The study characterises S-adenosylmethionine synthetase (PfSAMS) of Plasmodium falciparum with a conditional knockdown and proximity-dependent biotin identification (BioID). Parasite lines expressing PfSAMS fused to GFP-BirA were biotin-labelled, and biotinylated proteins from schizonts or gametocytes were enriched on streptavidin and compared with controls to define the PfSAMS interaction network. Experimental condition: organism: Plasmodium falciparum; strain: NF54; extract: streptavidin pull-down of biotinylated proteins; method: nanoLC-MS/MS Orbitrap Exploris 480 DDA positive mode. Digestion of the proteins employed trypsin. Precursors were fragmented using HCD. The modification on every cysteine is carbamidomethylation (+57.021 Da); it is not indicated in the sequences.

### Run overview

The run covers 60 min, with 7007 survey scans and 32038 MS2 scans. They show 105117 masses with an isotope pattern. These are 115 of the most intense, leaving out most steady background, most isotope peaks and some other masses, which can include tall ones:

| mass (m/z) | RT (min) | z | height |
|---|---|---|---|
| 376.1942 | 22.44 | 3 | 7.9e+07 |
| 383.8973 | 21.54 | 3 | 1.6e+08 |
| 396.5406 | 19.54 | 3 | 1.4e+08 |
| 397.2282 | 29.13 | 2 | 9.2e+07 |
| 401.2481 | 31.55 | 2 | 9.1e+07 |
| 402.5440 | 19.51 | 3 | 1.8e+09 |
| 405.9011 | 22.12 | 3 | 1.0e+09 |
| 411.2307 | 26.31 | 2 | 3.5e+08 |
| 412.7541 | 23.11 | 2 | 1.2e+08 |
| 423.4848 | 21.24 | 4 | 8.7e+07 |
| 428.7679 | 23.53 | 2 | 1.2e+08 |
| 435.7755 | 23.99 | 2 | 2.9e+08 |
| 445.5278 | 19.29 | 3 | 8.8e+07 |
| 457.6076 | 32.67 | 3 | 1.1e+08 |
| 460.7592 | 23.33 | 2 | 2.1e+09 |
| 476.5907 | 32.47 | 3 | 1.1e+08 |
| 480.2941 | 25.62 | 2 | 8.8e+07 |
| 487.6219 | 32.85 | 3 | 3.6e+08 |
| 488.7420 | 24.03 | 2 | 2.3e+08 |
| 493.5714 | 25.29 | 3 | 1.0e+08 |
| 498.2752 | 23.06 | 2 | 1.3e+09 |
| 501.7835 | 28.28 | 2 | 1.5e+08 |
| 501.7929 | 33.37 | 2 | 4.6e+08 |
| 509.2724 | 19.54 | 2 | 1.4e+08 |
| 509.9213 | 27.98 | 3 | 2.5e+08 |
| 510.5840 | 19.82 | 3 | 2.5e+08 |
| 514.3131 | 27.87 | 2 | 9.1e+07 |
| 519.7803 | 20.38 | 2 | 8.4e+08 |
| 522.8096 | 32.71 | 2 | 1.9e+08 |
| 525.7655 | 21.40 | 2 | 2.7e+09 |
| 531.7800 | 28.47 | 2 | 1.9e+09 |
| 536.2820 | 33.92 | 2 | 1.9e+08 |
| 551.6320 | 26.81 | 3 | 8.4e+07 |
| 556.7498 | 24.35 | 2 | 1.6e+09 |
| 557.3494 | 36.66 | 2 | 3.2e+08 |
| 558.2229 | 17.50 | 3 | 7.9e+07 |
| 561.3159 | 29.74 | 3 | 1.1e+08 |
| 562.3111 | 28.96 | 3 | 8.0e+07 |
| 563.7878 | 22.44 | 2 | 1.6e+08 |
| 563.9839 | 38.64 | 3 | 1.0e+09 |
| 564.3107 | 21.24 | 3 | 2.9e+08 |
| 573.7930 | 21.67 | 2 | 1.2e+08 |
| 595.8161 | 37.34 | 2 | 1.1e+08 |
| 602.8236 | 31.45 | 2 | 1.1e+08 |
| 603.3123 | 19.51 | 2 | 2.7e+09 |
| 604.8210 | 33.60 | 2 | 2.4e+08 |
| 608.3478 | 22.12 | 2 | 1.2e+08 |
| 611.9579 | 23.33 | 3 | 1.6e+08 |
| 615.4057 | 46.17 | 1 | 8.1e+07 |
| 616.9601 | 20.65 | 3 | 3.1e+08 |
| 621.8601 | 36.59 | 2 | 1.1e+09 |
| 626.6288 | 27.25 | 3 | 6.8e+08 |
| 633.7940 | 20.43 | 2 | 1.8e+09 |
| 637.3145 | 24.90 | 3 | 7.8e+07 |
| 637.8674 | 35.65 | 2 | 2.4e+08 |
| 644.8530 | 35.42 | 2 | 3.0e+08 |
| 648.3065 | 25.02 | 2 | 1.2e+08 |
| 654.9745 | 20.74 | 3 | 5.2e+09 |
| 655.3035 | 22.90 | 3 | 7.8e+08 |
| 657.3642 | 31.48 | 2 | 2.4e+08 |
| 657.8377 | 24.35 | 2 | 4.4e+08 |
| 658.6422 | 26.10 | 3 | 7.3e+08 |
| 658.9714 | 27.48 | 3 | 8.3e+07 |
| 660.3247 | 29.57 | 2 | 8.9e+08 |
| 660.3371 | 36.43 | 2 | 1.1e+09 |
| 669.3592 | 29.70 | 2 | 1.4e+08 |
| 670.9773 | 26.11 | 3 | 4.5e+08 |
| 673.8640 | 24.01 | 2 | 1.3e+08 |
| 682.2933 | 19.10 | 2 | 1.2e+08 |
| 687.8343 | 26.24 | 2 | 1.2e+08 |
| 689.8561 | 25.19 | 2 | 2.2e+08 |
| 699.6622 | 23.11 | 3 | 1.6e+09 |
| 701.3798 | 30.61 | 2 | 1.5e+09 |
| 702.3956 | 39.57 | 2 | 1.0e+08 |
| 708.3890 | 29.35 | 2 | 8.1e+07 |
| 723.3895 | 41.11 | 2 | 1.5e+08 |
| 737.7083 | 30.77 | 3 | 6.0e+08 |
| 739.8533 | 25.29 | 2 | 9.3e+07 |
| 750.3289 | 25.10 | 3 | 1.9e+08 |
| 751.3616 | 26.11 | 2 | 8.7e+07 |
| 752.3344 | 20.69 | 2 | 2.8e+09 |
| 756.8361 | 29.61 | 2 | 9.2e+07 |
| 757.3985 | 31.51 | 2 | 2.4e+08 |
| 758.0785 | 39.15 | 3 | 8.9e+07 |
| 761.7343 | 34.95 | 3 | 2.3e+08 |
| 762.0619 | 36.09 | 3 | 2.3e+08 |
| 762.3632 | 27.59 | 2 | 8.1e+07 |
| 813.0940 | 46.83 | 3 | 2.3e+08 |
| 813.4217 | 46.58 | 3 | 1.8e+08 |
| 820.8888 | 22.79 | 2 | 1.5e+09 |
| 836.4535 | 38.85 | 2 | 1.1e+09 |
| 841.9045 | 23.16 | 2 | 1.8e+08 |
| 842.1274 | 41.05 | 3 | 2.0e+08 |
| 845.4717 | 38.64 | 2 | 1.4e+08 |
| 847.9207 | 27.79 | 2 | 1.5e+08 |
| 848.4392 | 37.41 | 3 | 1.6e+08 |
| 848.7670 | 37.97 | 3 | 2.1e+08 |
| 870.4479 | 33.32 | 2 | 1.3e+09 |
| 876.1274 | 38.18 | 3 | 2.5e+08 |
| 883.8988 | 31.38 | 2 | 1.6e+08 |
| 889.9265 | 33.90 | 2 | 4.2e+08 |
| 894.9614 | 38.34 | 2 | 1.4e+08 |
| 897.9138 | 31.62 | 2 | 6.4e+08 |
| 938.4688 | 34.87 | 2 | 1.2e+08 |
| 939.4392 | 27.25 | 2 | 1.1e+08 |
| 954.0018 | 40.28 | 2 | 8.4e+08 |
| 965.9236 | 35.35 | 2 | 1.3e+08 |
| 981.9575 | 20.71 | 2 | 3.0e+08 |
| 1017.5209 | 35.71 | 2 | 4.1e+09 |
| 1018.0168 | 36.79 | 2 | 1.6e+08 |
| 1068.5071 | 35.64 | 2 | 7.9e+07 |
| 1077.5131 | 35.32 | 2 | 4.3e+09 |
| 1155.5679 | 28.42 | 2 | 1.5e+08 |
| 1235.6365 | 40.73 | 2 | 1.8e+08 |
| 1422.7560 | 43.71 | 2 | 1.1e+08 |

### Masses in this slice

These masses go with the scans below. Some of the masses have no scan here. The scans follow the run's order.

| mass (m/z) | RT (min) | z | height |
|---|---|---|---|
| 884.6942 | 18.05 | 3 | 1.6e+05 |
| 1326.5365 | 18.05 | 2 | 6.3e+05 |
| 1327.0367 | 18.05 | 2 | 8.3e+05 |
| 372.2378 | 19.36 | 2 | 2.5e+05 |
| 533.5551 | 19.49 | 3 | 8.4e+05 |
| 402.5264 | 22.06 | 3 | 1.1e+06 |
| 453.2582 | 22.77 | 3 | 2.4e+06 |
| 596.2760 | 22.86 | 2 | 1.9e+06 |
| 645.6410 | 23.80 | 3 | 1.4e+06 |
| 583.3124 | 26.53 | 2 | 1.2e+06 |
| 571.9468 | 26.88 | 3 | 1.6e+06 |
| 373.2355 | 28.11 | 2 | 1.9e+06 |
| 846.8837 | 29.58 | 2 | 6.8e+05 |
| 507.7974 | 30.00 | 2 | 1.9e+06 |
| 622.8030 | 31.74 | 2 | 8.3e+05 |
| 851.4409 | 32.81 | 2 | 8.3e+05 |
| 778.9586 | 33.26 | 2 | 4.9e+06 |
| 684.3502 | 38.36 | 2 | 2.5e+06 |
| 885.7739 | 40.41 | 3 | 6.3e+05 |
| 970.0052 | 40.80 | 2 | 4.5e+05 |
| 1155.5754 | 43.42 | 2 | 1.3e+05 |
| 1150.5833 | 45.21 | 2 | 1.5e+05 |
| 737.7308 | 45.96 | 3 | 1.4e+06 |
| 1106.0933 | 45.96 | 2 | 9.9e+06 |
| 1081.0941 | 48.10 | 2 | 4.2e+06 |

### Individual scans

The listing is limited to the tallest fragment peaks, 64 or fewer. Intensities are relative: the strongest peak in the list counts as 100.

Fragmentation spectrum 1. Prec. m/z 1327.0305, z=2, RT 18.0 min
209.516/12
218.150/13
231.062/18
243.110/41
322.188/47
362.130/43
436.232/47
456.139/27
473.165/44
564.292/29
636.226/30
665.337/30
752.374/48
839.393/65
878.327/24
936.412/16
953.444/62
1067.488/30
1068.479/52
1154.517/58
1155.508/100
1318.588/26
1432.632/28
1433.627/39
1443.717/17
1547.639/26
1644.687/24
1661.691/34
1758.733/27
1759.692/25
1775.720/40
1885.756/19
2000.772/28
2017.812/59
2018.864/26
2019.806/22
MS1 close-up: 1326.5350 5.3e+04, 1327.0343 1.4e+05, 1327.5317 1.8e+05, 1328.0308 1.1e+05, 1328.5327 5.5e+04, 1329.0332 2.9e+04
Match: DDNQYNQNNDNYSN(deam)NSSTQNFR
Confidence: 0.90
Could also be: none
Interpreted peaks: 231.062 (b2) | 243.110 (internal NQ) | 322.188 (y2) | 436.232 (y3) | 456.139 (b4-NH3) | 473.165 (b4) | 564.292 (y4) | 636.226 (b5) | 665.337 (y5) | 752.374 (y6) | 839.393 (y7) | 878.327 (b7) | 936.412 (y8-NH3) | 953.444 (y8) | 1068.479 (y9) | 1155.508 (y10) | 1318.588 (y11) | 1432.632 (y12) | 1433.627 (y12 isotope) | 1547.639 (y13) | 1661.691 (y14) | 1775.720 (y15) | 1885.756 (y16-H2O) | 2000.772 (y17-NH3) | 2017.812 (y17)

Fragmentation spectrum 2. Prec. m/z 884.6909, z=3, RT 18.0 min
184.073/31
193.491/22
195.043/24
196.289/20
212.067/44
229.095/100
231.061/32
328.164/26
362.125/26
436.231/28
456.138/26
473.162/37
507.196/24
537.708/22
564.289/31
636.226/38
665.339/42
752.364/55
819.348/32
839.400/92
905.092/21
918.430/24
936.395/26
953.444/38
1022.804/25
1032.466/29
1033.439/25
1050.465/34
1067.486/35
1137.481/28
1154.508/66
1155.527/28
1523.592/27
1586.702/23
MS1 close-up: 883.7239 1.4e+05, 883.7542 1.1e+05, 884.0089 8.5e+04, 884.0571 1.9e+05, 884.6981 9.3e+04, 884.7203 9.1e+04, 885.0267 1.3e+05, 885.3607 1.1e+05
Relative to scan 1, this peptide measures about 1.00 Da lighter. Shared peaks include that scan's b4, b5, y3, y4, y5, y6, y7 and y8. Moved by the same mass: scan 1's y9 to 1067.486, y10 to 1154.508.
Match: DDNQYNQNNDNYSNNSSTQNFR
Confidence: 0.99
Could also be: none
Interpreted peaks: 229.095 (internal NN) | 231.061 (b2) | 436.231 (y3) | 456.138 (b4-NH3) | 473.162 (b4) | 564.289 (y4) | 636.226 (b5) | 665.339 (y5) | 752.364 (y6) | 839.400 (y7) | 953.444 (y8) | 1050.465 (y9-NH3) | 1067.486 (y9) | 1154.508 (y10)

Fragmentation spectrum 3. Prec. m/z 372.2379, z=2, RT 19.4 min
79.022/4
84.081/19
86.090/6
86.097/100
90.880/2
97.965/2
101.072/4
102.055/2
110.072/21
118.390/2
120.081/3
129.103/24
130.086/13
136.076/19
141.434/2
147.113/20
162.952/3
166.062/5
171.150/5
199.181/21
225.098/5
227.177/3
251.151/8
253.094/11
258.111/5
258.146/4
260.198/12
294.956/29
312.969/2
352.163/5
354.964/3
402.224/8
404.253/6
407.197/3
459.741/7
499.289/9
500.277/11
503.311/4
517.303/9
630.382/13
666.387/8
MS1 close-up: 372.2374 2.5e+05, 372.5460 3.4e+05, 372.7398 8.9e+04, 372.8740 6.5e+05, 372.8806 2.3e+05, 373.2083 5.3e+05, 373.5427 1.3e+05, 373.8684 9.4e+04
Match: LLALGEK
Confidence: 0.30
Could also be: ILEAGIK (prob. 0.30)
Different peptides fit this precursor.
Interpreted peaks under the best match: 84.081 (imm K-NH3) | 86.097 (imm L/I) | 102.055 (imm E) | 129.103 (y1-H2O) | 130.086 (y1-NH3) | 147.113 (y1) | 199.181 (a2) | 227.177 (b2) | 258.146 (y2-H2O) | 499.289 (y5-H2O) | 500.277 (y5-NH3) | 517.303 (y5) | 630.382 (y6)

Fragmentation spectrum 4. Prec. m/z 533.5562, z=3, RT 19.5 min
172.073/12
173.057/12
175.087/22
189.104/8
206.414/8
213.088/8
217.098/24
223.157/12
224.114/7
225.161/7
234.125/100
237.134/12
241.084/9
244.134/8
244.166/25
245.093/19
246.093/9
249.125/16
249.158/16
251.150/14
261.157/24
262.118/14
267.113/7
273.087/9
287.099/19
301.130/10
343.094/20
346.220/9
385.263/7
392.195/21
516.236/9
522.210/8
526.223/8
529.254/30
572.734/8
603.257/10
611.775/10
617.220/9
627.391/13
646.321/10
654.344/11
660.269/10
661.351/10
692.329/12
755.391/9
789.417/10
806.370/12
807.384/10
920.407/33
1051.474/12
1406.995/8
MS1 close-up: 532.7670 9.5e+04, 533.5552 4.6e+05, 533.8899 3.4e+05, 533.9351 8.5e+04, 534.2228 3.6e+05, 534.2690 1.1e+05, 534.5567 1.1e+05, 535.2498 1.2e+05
Match: NFDGNMNNYHMNK
Confidence: 0.99
Could also be: none
Interpreted peaks: 172.073 (internal GN) | 173.057 (internal DG) | 234.125 (a2) | 244.134 (y2-NH3) | 245.093 (b2-NH3) | 246.093 (internal NM) | 261.157 (y2) | 262.118 (b2) | 287.099 (internal DGN) | 301.130 (internal YH) | 392.195 (y3) | 526.223 (y8(2+)) | 529.254 (y4) | 603.257 (y10-NH3(2+)) | 660.269 (y11-H2O(2+)) | 692.329 (y5) | 806.370 (y6) | 920.407 (y7)

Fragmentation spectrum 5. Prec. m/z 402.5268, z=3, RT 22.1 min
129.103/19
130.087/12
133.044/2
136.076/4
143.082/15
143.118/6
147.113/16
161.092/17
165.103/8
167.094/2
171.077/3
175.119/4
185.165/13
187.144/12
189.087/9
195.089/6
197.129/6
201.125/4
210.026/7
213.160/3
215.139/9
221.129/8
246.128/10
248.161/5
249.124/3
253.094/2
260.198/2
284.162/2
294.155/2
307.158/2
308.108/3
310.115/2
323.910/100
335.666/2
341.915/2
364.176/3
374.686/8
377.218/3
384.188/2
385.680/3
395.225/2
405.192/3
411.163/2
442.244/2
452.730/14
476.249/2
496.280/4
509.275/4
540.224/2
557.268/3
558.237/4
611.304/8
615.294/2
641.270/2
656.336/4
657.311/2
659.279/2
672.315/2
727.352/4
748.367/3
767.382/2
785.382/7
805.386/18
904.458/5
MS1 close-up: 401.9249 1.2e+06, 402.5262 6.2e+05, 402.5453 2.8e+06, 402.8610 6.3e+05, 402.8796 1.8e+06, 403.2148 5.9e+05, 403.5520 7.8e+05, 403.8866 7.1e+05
Match: FCIEVDHASK
Confidence: 0.90
Could also be: none
Interpreted peaks: 129.103 (y1-H2O) | 130.087 (y1-NH3) | 133.044 (imm C(cam)) | 147.113 (y1) | 308.108 (b2) | 384.188 (y7-H2O(2+)) | 442.244 (y4) | 557.268 (y5) | 656.336 (y6) | 767.382 (y7-H2O) | 785.382 (y7)
Likely also present: STLVGHDTFTK [z=3] - 189.087 (b2) | 248.161 (y2) | 496.280 (y4) | 611.304 (y5) | 748.367 (y6) | 805.386 (y7) | 904.458 (y8)

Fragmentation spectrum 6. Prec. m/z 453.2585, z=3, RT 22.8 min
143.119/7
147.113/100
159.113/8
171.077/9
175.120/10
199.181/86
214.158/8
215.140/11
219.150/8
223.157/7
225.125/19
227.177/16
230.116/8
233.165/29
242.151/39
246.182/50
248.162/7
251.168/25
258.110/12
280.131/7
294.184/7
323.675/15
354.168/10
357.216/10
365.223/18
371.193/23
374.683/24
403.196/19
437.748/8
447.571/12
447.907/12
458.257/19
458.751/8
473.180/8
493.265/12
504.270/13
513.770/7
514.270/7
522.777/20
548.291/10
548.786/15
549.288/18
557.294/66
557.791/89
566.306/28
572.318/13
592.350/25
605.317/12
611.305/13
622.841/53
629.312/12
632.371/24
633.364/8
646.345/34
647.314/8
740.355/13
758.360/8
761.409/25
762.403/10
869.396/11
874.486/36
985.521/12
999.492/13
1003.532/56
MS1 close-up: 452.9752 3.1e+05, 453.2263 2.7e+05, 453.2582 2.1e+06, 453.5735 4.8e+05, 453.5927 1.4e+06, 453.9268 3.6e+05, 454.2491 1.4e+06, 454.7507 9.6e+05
Match: ILQELEKEEVK
Confidence: 0.99
Could also be: none
Interpreted peaks: 147.113 (y1) | 199.181 (a2) | 214.158 (internal LQ-CO) | 227.177 (b2) | 230.116 (internal QE-CO) | 242.151 (internal LQ) | 246.182 (y2) | 258.110 (internal QE) | 357.216 (y3-H2O) | 371.193 (internal LQE) | 437.748 (y7(2+)) | 493.265 (y8-H2O(2+)) | 504.270 (y4) | 548.291 (b9-NH3(2+)) | 557.294 (y9-H2O(2+)) | 557.791 (y9-NH3(2+)) | 566.306 (y9(2+)) | 622.841 (y10(2+)) | 632.371 (y5) | 761.409 (y6) | 874.486 (y7) | 985.521 (y8-H2O) | 1003.532 (y8)

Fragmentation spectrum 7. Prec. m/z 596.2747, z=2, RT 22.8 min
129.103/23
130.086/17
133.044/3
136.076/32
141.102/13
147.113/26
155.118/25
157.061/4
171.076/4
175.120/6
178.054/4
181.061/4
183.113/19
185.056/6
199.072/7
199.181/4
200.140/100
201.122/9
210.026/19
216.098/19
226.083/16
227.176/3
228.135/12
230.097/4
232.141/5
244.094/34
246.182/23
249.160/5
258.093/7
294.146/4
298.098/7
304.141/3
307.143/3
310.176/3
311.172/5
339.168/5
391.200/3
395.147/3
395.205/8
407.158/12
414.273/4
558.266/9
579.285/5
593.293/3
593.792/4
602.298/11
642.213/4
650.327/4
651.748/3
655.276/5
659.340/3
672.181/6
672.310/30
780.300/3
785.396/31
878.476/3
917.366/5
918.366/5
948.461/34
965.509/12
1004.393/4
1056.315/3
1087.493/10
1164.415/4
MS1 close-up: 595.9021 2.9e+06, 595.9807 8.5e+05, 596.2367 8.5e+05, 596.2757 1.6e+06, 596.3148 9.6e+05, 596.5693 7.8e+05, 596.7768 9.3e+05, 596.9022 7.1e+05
Match: NEYLNYYGR
Confidence: 0.99
Could also be: none
Interpreted peaks: 136.076 (imm Y) | 175.120 (y1) | 216.098 (a2) | 226.083 (b2-H2O) | 232.141 (y2) | 244.094 (b2) | 391.200 (internal YLN) | 395.205 (y3) | 407.158 (b3) | 558.266 (y4) | 672.310 (y5) | 785.396 (y6) | 948.461 (y7)

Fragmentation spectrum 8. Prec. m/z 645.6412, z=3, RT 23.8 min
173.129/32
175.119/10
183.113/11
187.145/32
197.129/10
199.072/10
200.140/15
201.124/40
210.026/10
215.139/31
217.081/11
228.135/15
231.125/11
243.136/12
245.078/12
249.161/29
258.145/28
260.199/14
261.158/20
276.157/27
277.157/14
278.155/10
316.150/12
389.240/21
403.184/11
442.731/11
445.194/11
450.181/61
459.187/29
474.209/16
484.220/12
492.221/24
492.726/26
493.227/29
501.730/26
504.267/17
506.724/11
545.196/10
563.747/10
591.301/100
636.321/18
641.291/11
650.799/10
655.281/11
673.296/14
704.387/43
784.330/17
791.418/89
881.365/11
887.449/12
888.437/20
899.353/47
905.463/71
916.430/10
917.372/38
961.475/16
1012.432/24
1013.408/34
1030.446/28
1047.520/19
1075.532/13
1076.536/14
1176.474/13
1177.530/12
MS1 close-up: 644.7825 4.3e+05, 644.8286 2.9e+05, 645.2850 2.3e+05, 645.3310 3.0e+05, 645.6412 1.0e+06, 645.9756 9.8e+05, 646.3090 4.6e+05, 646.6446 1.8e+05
Match: EDKHYEDINSLSDIEK
Confidence: 0.99
Could also be: none
Interpreted peaks: 173.129 (internal SL-CO) | 183.113 (internal SL-H2O) | 200.140 (internal IN-CO) | 201.124 (internal SL) | 215.139 (internal IE-CO) | 217.081 (a2) | 228.135 (internal IN) | 243.136 (internal IE) | 245.078 (b2) | 258.145 (y2-H2O) | 276.157 (y2) | 316.150 (internal LSD) | 389.240 (y3) | 403.184 (internal SLSD) | 445.194 (internal SDIE) | 450.181 (b7-H2O(2+)) | 459.187 (b7(2+)) | 492.221 (b4-H2O) | 504.267 (y4) | 506.724 (b8-H2O(2+)) | 563.747 (b9-H2O(2+)) | 591.301 (y5) | 655.281 (b5-H2O) | 673.296 (b5) | 704.387 (y6) | 784.330 (b6-H2O) | 791.418 (y7) | 887.449 (y8-H2O) | 888.437 (y8-NH3) | 899.353 (b7-H2O) | 905.463 (y8) | 917.372 (b7) | 1012.432 (b8-H2O) | 1030.446 (b8)

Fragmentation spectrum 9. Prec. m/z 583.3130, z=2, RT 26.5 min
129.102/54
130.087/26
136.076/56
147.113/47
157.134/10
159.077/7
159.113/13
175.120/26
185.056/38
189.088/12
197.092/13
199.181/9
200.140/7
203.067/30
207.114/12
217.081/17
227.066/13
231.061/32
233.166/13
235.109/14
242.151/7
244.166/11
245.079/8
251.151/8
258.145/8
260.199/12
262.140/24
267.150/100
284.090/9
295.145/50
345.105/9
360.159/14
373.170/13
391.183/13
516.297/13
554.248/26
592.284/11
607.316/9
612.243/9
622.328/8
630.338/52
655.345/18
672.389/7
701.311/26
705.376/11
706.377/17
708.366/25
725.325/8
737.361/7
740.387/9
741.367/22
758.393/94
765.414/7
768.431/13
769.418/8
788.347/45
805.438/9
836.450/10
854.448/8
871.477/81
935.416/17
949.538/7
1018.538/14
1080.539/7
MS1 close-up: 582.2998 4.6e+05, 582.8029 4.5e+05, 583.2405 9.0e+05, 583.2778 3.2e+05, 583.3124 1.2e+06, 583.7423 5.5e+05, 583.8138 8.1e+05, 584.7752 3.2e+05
Match: FFIQNNNIR
Confidence: 0.99
Could also be: none
Interpreted peaks: 175.120 (y1) | 267.150 (a2) | 295.145 (b2) | 630.338 (y5) | 741.367 (y6-NH3) | 758.393 (y6) | 854.448 (y7-NH3) | 871.477 (y7) | 1018.538 (y8)
Likely also present: DDFSFYEDK [z=2] - 147.113 (y1) | 231.061 (b2) | 262.140 (y2) | 391.183 (y3) | 554.248 (y4) | 788.347 (y6) | 935.416 (y7)

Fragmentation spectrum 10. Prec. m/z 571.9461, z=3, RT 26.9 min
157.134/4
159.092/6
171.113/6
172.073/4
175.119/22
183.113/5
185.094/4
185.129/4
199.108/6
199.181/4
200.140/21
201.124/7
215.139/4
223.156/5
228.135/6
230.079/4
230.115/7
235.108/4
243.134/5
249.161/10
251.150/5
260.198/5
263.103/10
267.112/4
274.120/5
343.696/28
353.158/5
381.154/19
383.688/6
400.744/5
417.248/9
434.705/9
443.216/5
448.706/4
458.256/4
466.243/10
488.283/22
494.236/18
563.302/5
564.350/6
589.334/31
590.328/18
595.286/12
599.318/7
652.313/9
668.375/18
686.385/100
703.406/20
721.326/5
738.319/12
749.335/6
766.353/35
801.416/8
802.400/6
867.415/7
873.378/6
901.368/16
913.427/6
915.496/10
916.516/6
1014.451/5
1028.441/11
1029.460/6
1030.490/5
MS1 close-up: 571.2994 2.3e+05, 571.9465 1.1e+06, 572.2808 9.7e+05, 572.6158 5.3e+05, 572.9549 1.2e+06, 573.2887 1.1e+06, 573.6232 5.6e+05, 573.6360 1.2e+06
Match: GGEHITGNFDPTALER
Confidence: 0.99
Could also be: none
Interpreted peaks: 157.134 (internal AL-CO) | 171.113 (internal PT-CO) | 172.073 (internal GN) | 175.119 (y1) | 185.129 (internal AL) | 199.108 (internal PT) | 215.139 (internal IT) | 223.156 (internal HI-CO) | 235.108 (internal FD-CO) | 243.134 (internal LE) | 251.150 (internal HI) | 263.103 (internal FD) | 267.112 (internal EH) | 343.696 (y6(2+)) | 353.158 (a4) | 381.154 (b4) | 417.248 (y3) | 448.706 (b9-NH3(2+)) | 466.243 (a5) | 488.283 (y4) | 494.236 (b5) | 589.334 (y5) | 595.286 (b6) | 652.313 (b7) | 668.375 (y6-H2O) | 686.385 (y6) | 749.335 (b8-NH3) | 766.353 (b8) | 801.416 (y7) | 913.427 (b9) | 1028.441 (b10)

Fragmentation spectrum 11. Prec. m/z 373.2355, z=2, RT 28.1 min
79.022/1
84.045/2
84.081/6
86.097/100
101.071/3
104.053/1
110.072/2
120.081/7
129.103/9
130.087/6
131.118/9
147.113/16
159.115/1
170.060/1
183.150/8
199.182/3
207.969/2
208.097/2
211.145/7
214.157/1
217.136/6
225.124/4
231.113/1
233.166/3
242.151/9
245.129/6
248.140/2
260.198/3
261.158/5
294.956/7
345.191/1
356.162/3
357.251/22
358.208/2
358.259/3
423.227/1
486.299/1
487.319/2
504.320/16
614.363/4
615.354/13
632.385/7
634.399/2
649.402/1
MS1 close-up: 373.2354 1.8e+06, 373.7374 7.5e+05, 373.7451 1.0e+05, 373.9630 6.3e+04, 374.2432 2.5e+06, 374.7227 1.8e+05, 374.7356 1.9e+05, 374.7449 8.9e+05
Match: LAGPFLK
Confidence: 0.90
Could also be: none
Interpreted peaks: 84.081 (imm K-NH3) | 86.097 (imm L/I) | 120.081 (imm F) | 129.103 (y1-H2O) | 130.087 (y1-NH3) | 147.113 (y1) | 214.157 (a3) | 217.136 (internal PF-CO) | 242.151 (b3) | 245.129 (internal PF) | 260.198 (y2) | 504.320 (y4) | 615.354 (y6-NH3) | 632.385 (y6)

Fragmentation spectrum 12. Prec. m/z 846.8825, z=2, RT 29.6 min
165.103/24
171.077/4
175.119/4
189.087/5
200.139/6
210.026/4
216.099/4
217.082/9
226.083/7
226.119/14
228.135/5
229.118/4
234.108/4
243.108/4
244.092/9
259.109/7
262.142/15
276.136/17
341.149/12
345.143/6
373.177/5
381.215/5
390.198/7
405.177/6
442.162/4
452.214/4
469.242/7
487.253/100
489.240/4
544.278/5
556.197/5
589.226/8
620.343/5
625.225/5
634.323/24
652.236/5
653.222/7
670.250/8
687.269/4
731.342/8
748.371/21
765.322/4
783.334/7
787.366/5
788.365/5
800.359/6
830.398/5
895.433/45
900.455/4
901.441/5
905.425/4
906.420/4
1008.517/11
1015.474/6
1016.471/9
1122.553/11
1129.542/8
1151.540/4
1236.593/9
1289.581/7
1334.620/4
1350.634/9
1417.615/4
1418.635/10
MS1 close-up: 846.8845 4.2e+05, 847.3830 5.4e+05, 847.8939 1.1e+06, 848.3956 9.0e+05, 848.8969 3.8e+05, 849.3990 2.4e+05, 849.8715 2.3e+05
Match: FQECLDINEYAYK
Confidence: 0.90
Could also be: none
Interpreted peaks: 259.109 (b2-NH3) | 276.136 (b2) | 381.215 (y3) | 405.177 (b3) | 544.278 (y4) | 787.366 (y6) | 900.455 (y7) | 906.420 (b7) | 1015.474 (y8) | 1417.615 (y11)

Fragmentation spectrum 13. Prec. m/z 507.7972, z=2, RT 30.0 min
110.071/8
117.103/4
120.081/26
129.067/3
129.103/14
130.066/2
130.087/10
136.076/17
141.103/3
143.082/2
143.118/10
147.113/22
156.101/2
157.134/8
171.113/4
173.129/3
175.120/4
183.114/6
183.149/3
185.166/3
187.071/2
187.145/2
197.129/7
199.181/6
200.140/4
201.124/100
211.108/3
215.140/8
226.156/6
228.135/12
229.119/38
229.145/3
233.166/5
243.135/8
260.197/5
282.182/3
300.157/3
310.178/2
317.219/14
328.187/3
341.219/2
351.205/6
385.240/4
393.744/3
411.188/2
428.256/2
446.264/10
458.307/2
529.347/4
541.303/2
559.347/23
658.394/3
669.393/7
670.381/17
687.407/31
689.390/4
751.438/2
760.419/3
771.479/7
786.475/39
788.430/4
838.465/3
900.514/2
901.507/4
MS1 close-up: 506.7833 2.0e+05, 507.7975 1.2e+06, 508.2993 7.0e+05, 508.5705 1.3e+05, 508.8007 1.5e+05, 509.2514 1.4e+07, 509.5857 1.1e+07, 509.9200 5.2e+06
Match: DLVQLEGIK
Confidence: 0.99
Could also be: none
Interpreted peaks: 129.103 (y1-H2O) | 130.087 (y1-NH3) | 143.118 (internal GI-CO) | 147.113 (y1) | 171.113 (internal GI) | 187.071 (internal EG) | 200.140 (internal VQ-CO) | 201.124 (a2) | 211.108 (b2-H2O) | 215.140 (internal LE-CO) | 228.135 (internal VQ) | 229.119 (b2) | 243.135 (internal LE) | 260.197 (y2) | 300.157 (internal LEG) | 310.178 (b3-H2O) | 317.219 (y3) | 328.187 (b3) | 341.219 (internal LVQ) | 393.744 (y7(2+)) | 428.256 (y4-H2O) | 446.264 (y4) | 559.347 (y5) | 669.393 (y6-H2O) | 670.381 (y6-NH3) | 687.407 (y6) | 786.475 (y7)

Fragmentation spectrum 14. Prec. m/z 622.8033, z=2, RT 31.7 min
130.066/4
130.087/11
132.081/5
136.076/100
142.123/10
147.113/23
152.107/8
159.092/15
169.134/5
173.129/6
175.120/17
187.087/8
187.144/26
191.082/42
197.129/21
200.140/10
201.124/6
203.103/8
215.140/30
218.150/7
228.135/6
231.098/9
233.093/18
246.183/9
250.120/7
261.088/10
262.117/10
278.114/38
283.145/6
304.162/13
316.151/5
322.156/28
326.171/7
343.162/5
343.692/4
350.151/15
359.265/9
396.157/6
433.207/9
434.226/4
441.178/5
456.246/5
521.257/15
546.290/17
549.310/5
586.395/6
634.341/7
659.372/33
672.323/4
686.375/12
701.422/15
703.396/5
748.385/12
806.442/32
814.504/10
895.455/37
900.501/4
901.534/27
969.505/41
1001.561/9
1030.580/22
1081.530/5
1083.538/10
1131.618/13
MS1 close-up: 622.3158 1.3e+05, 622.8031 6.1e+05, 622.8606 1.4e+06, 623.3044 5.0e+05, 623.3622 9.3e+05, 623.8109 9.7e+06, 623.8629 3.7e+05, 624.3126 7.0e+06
Match: YWFNISSEAK
Confidence: 0.99
Could also be: none
Interpreted peaks: 130.087 (y1-NH3) | 136.076 (imm Y) | 147.113 (y1) | 159.092 (imm W) | 200.140 (y2-H2O) | 201.124 (y2-NH3) | 218.150 (y2) | 322.156 (a2) | 350.151 (b2) | 434.226 (y4) | 521.257 (y5) | 634.341 (y6) | 748.385 (y7) | 895.455 (y8) | 1081.530 (y9)
Likely also present: LTESIDNILVK [z=2] - 215.140 (b2) | 246.183 (y2) | 359.265 (y3) | 586.395 (y5) | 701.422 (y6) | 814.504 (y7) | 901.534 (y8) | 1030.580 (y9)

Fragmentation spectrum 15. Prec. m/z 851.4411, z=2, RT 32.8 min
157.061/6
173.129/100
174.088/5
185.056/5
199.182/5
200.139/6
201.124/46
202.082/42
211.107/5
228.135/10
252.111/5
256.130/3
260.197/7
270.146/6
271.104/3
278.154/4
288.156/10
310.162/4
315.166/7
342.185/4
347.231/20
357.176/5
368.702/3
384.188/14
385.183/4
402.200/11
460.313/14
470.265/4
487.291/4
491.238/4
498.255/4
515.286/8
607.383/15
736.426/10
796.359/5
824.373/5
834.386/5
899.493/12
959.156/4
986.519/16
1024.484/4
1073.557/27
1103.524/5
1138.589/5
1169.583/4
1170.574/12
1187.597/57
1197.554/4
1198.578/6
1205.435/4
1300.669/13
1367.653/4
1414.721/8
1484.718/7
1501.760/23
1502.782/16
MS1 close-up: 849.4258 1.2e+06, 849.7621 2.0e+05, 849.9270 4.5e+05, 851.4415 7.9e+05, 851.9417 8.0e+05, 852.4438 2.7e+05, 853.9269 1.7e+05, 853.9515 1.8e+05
Match: TVSNINSSYEFISLK
Confidence: 0.99
Could also be: none
Interpreted peaks: 173.129 (a2) | 174.088 (internal SN-CO) | 200.139 (internal NI-CO) | 201.124 (b2) | 202.082 (internal SN) | 228.135 (internal NI) | 260.197 (y2) | 270.146 (b3-H2O) | 288.156 (b3) | 315.166 (internal SNI) | 347.231 (y3) | 384.188 (b4-H2O) | 402.200 (b4) | 460.313 (y4) | 487.291 (a5) | 498.255 (b5-NH3) | 515.286 (b5) | 607.383 (y5) | 736.426 (y6) | 899.493 (y7) | 986.519 (y8) | 1073.557 (y9) | 1169.583 (y10-H2O) | 1170.574 (y10-NH3) | 1187.597 (y10) | 1300.669 (y11) | 1414.721 (y12) | 1484.718 (y13-NH3) | 1501.760 (y13)

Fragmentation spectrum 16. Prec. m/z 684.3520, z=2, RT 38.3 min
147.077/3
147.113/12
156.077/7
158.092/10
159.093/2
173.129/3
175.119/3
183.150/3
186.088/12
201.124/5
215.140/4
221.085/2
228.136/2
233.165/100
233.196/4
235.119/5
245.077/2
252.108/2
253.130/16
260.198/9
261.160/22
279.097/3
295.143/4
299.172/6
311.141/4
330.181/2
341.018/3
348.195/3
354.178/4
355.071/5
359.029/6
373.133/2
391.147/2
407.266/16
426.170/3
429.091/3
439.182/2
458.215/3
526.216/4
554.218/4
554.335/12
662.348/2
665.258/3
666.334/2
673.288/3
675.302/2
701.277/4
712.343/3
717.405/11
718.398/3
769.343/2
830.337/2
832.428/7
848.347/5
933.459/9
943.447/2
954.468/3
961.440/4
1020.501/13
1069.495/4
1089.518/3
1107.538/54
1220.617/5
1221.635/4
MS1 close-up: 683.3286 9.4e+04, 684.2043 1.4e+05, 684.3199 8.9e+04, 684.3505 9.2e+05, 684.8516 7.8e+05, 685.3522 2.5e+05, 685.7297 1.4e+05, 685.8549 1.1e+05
Match: FLSSTDYFFLK
Confidence: 0.99
Could also be: none
Interpreted peaks: 147.113 (y1) | 173.129 (internal LS-CO) | 201.124 (internal LS) | 233.165 (a2) | 260.198 (y2) | 261.160 (b2) | 279.097 (internal DY) | 295.143 (internal FF) | 311.141 (internal YF) | 330.181 (b3-H2O) | 348.195 (b3) | 391.147 (internal SSTD) | 407.266 (y3) | 426.170 (internal DYF) | 554.335 (y4) | 717.405 (y5) | 832.428 (y6) | 933.459 (y7) | 961.440 (b8) | 1020.501 (y8) | 1089.518 (y9-H2O) | 1107.538 (y9) | 1220.617 (y10)

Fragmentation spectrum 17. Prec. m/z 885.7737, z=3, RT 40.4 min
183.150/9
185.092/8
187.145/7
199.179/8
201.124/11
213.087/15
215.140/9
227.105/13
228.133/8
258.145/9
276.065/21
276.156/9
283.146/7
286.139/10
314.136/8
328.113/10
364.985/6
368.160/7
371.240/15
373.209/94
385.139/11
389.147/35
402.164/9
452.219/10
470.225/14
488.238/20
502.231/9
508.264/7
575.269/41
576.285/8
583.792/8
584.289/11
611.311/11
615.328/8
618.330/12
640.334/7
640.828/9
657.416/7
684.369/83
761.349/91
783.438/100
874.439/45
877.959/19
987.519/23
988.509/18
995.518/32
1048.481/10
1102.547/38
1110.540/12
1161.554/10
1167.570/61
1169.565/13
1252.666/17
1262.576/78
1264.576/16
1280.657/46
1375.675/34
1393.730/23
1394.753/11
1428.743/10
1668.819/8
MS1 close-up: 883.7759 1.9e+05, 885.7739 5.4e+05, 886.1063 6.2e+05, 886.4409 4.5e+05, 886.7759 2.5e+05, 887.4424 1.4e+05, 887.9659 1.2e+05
Match: ITRPTDVPDN(deam)GLLCDLLWSDPEK
Confidence: 0.98
Could also be: none
Interpreted peaks: 185.092 (internal PD-CO) | 187.145 (a2) | 213.087 (internal PD) | 215.140 (b2) | 227.105 (internal PE) | 258.145 (y2-H2O) | 276.065 (internal CD) | 276.156 (y2) | 286.139 (internal N(deam)GL) | 314.136 (internal PTD) | 328.113 (internal PDN(deam)) | 371.240 (b3) | 373.209 (y3) | 385.139 (internal PDN(deam)G) | 389.147 (internal WSD) | 470.225 (y4-H2O) | 488.238 (y4) | 502.231 (internal LLCD) | 575.269 (y5) | 584.289 (b11(2+)) | 640.828 (b12(2+)) | 684.369 (b6) | 761.349 (y6) | 783.438 (b7) | 874.439 (y7) | 987.519 (y8) | 995.518 (b9) | 1102.547 (y9) | 1110.540 (b10) | 1167.570 (b11) | 1252.666 (a12) | 1262.576 (y10) | 1280.657 (b12) | 1375.675 (y11) | 1393.730 (b13)

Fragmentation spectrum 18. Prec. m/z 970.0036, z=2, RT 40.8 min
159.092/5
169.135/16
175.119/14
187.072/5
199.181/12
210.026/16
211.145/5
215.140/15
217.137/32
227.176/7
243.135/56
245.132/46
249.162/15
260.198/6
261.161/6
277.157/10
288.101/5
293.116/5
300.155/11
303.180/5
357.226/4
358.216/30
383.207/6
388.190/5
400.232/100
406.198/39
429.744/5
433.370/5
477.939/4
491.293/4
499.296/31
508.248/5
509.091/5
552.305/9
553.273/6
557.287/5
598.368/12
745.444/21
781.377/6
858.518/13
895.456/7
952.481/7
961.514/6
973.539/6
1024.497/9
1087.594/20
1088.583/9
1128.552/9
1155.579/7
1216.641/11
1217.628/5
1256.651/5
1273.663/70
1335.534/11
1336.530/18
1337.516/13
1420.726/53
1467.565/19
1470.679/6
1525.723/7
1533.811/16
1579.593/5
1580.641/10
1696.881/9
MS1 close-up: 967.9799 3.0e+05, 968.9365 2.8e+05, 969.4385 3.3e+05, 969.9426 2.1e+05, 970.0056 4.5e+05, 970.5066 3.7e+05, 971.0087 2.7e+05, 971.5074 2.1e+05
Match: IEYLFGENDIFVVPQR
Confidence: 0.99
Could also be: none
Interpreted peaks: 175.119 (y1) | 187.072 (internal GE) | 215.140 (a2) | 243.135 (b2) | 249.162 (internal YL-CO) | 261.161 (internal LF) | 277.157 (internal YL) | 293.116 (internal EY) | 303.180 (y2) | 383.207 (y3-NH3) | 388.190 (b3-H2O) | 400.232 (y3) | 406.198 (b3) | 499.296 (y4) | 598.368 (y5) | 745.444 (y6) | 858.518 (y7) | 973.539 (y8) | 1087.594 (y9) | 1216.641 (y10) | 1256.651 (y11-NH3) | 1273.663 (y11) | 1420.726 (y12) | 1533.811 (y13) | 1696.881 (y14)

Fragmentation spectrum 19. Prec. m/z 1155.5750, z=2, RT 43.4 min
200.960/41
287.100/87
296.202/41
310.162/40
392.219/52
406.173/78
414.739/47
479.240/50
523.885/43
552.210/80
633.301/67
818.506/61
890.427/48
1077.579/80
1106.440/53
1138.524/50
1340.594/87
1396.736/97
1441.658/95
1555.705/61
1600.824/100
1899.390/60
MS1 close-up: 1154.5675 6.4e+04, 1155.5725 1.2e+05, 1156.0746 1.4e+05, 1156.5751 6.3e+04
Match: DGNFYLGFGYVGSDSLLLSTGK
Confidence: 0.90
Could also be: none
Interpreted peaks: 287.100 (b3) | 392.219 (y4) | 818.506 (y8) | 1077.579 (y11) | 1396.736 (y14) | 1600.824 (y16)

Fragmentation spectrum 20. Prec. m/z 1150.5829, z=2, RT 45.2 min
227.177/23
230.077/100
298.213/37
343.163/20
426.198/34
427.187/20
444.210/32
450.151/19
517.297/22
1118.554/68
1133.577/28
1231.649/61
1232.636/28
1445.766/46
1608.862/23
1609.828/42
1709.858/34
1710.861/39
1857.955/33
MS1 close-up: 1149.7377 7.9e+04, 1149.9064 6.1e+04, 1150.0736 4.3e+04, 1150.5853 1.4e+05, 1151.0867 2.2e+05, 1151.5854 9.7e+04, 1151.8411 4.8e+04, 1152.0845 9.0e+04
Match: NN(deam)ITFTYTLLNENMLQEIK
Confidence: 0.65
Could also be: N(deam)NITFTYTLLNENMLQEIK (prob. 0.35)
The peaks do not settle the modification site.
Interpreted peaks under the best match: 227.177 (internal LL) | 230.077 (b2) | 343.163 (b3) | 426.198 (b4-H2O) | 427.187 (b4-NH3) | 444.210 (b4) | 517.297 (y4) | 1118.554 (y9) | 1231.649 (y10) | 1445.766 (y12) | 1608.862 (y13) | 1709.858 (y14) | 1710.861 (y14 isotope)

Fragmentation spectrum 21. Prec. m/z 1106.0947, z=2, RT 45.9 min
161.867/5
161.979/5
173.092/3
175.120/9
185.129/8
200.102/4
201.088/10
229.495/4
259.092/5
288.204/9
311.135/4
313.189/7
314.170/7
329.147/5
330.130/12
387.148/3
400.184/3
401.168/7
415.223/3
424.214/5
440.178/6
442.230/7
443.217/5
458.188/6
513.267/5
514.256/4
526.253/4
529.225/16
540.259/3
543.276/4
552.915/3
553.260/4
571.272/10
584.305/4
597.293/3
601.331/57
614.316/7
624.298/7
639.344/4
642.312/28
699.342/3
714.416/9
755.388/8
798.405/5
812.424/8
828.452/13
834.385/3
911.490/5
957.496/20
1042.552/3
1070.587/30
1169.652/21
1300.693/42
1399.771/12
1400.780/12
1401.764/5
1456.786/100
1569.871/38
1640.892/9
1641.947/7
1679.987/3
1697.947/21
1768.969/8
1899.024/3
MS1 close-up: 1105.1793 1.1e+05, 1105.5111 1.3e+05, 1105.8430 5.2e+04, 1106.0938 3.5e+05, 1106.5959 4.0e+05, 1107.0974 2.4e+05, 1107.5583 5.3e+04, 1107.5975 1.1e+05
Match: IAEEAGAIGVMVLENIPSELR
Confidence: 0.99
Could also be: none
Interpreted peaks: 173.092 (internal AE-CO) | 175.120 (y1) | 185.129 (b2) | 200.102 (internal AGA) | 201.088 (internal AE) | 259.092 (internal EE) | 288.204 (y2) | 313.189 (internal AGAI) | 314.170 (b3) | 329.147 (internal EAGA) | 330.130 (internal AEE) | 401.168 (internal AEEA) | 415.223 (a4) | 443.217 (b4) | 514.256 (b5) | 543.276 (a6) | 553.260 (b6-H2O) | 571.272 (b6) | 584.305 (y5-NH3) | 601.331 (y5) | 614.316 (a7) | 624.298 (b7-H2O) | 642.312 (b7) | 714.416 (y6) | 755.388 (b8) | 812.424 (b9) | 828.452 (y7) | 911.490 (b10) | 957.496 (y8) | 1070.587 (y9) | 1169.652 (y10) | 1300.693 (y11) | 1399.771 (y12) | 1400.780 (y12 isotope) | 1456.786 (y13) | 1569.871 (y14) | 1640.892 (y15) | 1697.947 (y16) | 1768.969 (y17)

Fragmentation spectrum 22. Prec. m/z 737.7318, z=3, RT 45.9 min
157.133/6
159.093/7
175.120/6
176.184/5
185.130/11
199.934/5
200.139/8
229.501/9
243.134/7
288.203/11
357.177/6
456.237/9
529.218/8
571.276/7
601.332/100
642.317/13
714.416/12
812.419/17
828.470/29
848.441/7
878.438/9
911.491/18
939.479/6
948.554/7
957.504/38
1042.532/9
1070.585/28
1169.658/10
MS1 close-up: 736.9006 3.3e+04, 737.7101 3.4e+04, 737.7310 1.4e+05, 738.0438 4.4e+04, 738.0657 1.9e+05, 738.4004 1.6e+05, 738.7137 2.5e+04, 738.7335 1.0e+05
The same neutral mass as scan 21, at another charge and at about the same time. Recurring here: scan 21's y1, y2, y5, y6, y7, y8, y9 and y10.
Match: IAEEAGAIGVMVLENIPSELR
Confidence: 0.99
Could also be: none
Interpreted peaks: 157.133 (a2) | 175.120 (y1) | 185.130 (b2) | 243.134 (internal LE) | 288.203 (y2) | 357.177 (internal LEN) | 571.276 (b6) | 601.332 (y5) | 642.317 (b7) | 714.416 (y6) | 812.419 (b9) | 828.470 (y7) | 911.491 (b10) | 957.504 (y8) | 1042.532 (b11) | 1070.585 (y9) | 1169.658 (y10)

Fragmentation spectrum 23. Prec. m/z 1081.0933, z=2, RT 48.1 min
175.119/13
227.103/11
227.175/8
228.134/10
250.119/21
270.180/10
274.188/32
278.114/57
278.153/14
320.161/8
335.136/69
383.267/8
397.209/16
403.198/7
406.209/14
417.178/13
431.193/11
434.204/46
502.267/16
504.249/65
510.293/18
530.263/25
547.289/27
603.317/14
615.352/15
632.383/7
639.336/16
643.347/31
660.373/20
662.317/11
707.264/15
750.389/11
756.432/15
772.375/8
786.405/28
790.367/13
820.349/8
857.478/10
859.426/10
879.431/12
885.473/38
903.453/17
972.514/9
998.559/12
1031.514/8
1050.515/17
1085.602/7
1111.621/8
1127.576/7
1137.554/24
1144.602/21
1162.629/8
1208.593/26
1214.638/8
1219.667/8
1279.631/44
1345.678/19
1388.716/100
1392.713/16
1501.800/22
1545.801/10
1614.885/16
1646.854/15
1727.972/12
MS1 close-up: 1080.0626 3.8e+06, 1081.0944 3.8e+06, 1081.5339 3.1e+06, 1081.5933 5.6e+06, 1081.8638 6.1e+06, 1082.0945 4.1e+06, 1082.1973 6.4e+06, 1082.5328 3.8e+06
Match: NYGVILLPEGLIEFVPEMK
Confidence: 0.99
Could also be: none
Interpreted peaks: 227.103 (internal PE) | 227.175 (internal IL) | 250.119 (a2) | 270.180 (internal GVI) | 278.114 (b2) | 278.153 (y2) | 320.161 (internal YGV) | 335.136 (b3) | 383.267 (internal GVIL) | 397.209 (internal LPEG) | 406.209 (a4) | 417.178 (b4-NH3) | 434.204 (b4) | 504.249 (y4) | 510.293 (internal PEGLI) | 530.263 (b5-NH3) | 547.289 (b5) | 603.317 (y5) | 632.383 (a6) | 639.336 (internal PEGLIE) | 643.347 (b6-NH3) | 660.373 (b6) | 750.389 (y6) | 756.432 (b7-NH3) | 879.431 (y7) | 1144.602 (y10-H2O) | 1162.629 (y10) | 1388.716 (y12) | 1501.800 (y13) | 1614.885 (y14) | 1727.972 (y15)

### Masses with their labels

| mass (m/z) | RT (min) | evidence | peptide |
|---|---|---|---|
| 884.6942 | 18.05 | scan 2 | DDNQYNQNNDNYSNNSSTQNFR |
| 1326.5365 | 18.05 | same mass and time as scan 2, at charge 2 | DDNQYNQNNDNYSNNSSTQNFR |
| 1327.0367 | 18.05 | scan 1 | DDNQYNQNNDNYSN(deam)NSSTQNFR |
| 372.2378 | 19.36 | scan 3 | LLALGEK (only a guess) |
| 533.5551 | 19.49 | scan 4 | NFDGNMNNYHMNK |
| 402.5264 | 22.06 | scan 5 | FCIEVDHASK |
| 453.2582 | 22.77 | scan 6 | ILQELEKEEVK |
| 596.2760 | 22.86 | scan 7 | NEYLNYYGR |
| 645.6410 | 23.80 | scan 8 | EDKHYEDINSLSDIEK |
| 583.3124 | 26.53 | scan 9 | FFIQNNNIR |
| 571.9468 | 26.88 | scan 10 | GGEHITGNFDPTALER |
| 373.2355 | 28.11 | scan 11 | LAGPFLK |
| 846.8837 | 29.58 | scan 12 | FQECLDINEYAYK |
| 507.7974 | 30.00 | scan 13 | DLVQLEGIK |
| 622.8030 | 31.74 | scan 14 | YWFNISSEAK |
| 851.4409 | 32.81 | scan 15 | TVSNINSSYEFISLK |
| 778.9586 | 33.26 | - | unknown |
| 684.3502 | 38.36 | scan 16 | FLSSTDYFFLK |
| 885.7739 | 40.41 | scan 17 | ITRPTDVPDN(deam)GLLCDLLWSDPEK |
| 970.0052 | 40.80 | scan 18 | IEYLFGENDIFVVPQR |
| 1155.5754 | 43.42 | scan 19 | DGNFYLGFGYVGSDSLLLSTGK |
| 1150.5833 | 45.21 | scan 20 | NN(deam)ITFTYTLLNENMLQEIK (site uncertain) |
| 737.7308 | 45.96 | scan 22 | IAEEAGAIGVMVLENIPSELR |
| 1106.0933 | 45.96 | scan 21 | IAEEAGAIGVMVLENIPSELR |
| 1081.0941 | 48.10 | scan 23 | NYGVILLPEGLIEFVPEMK |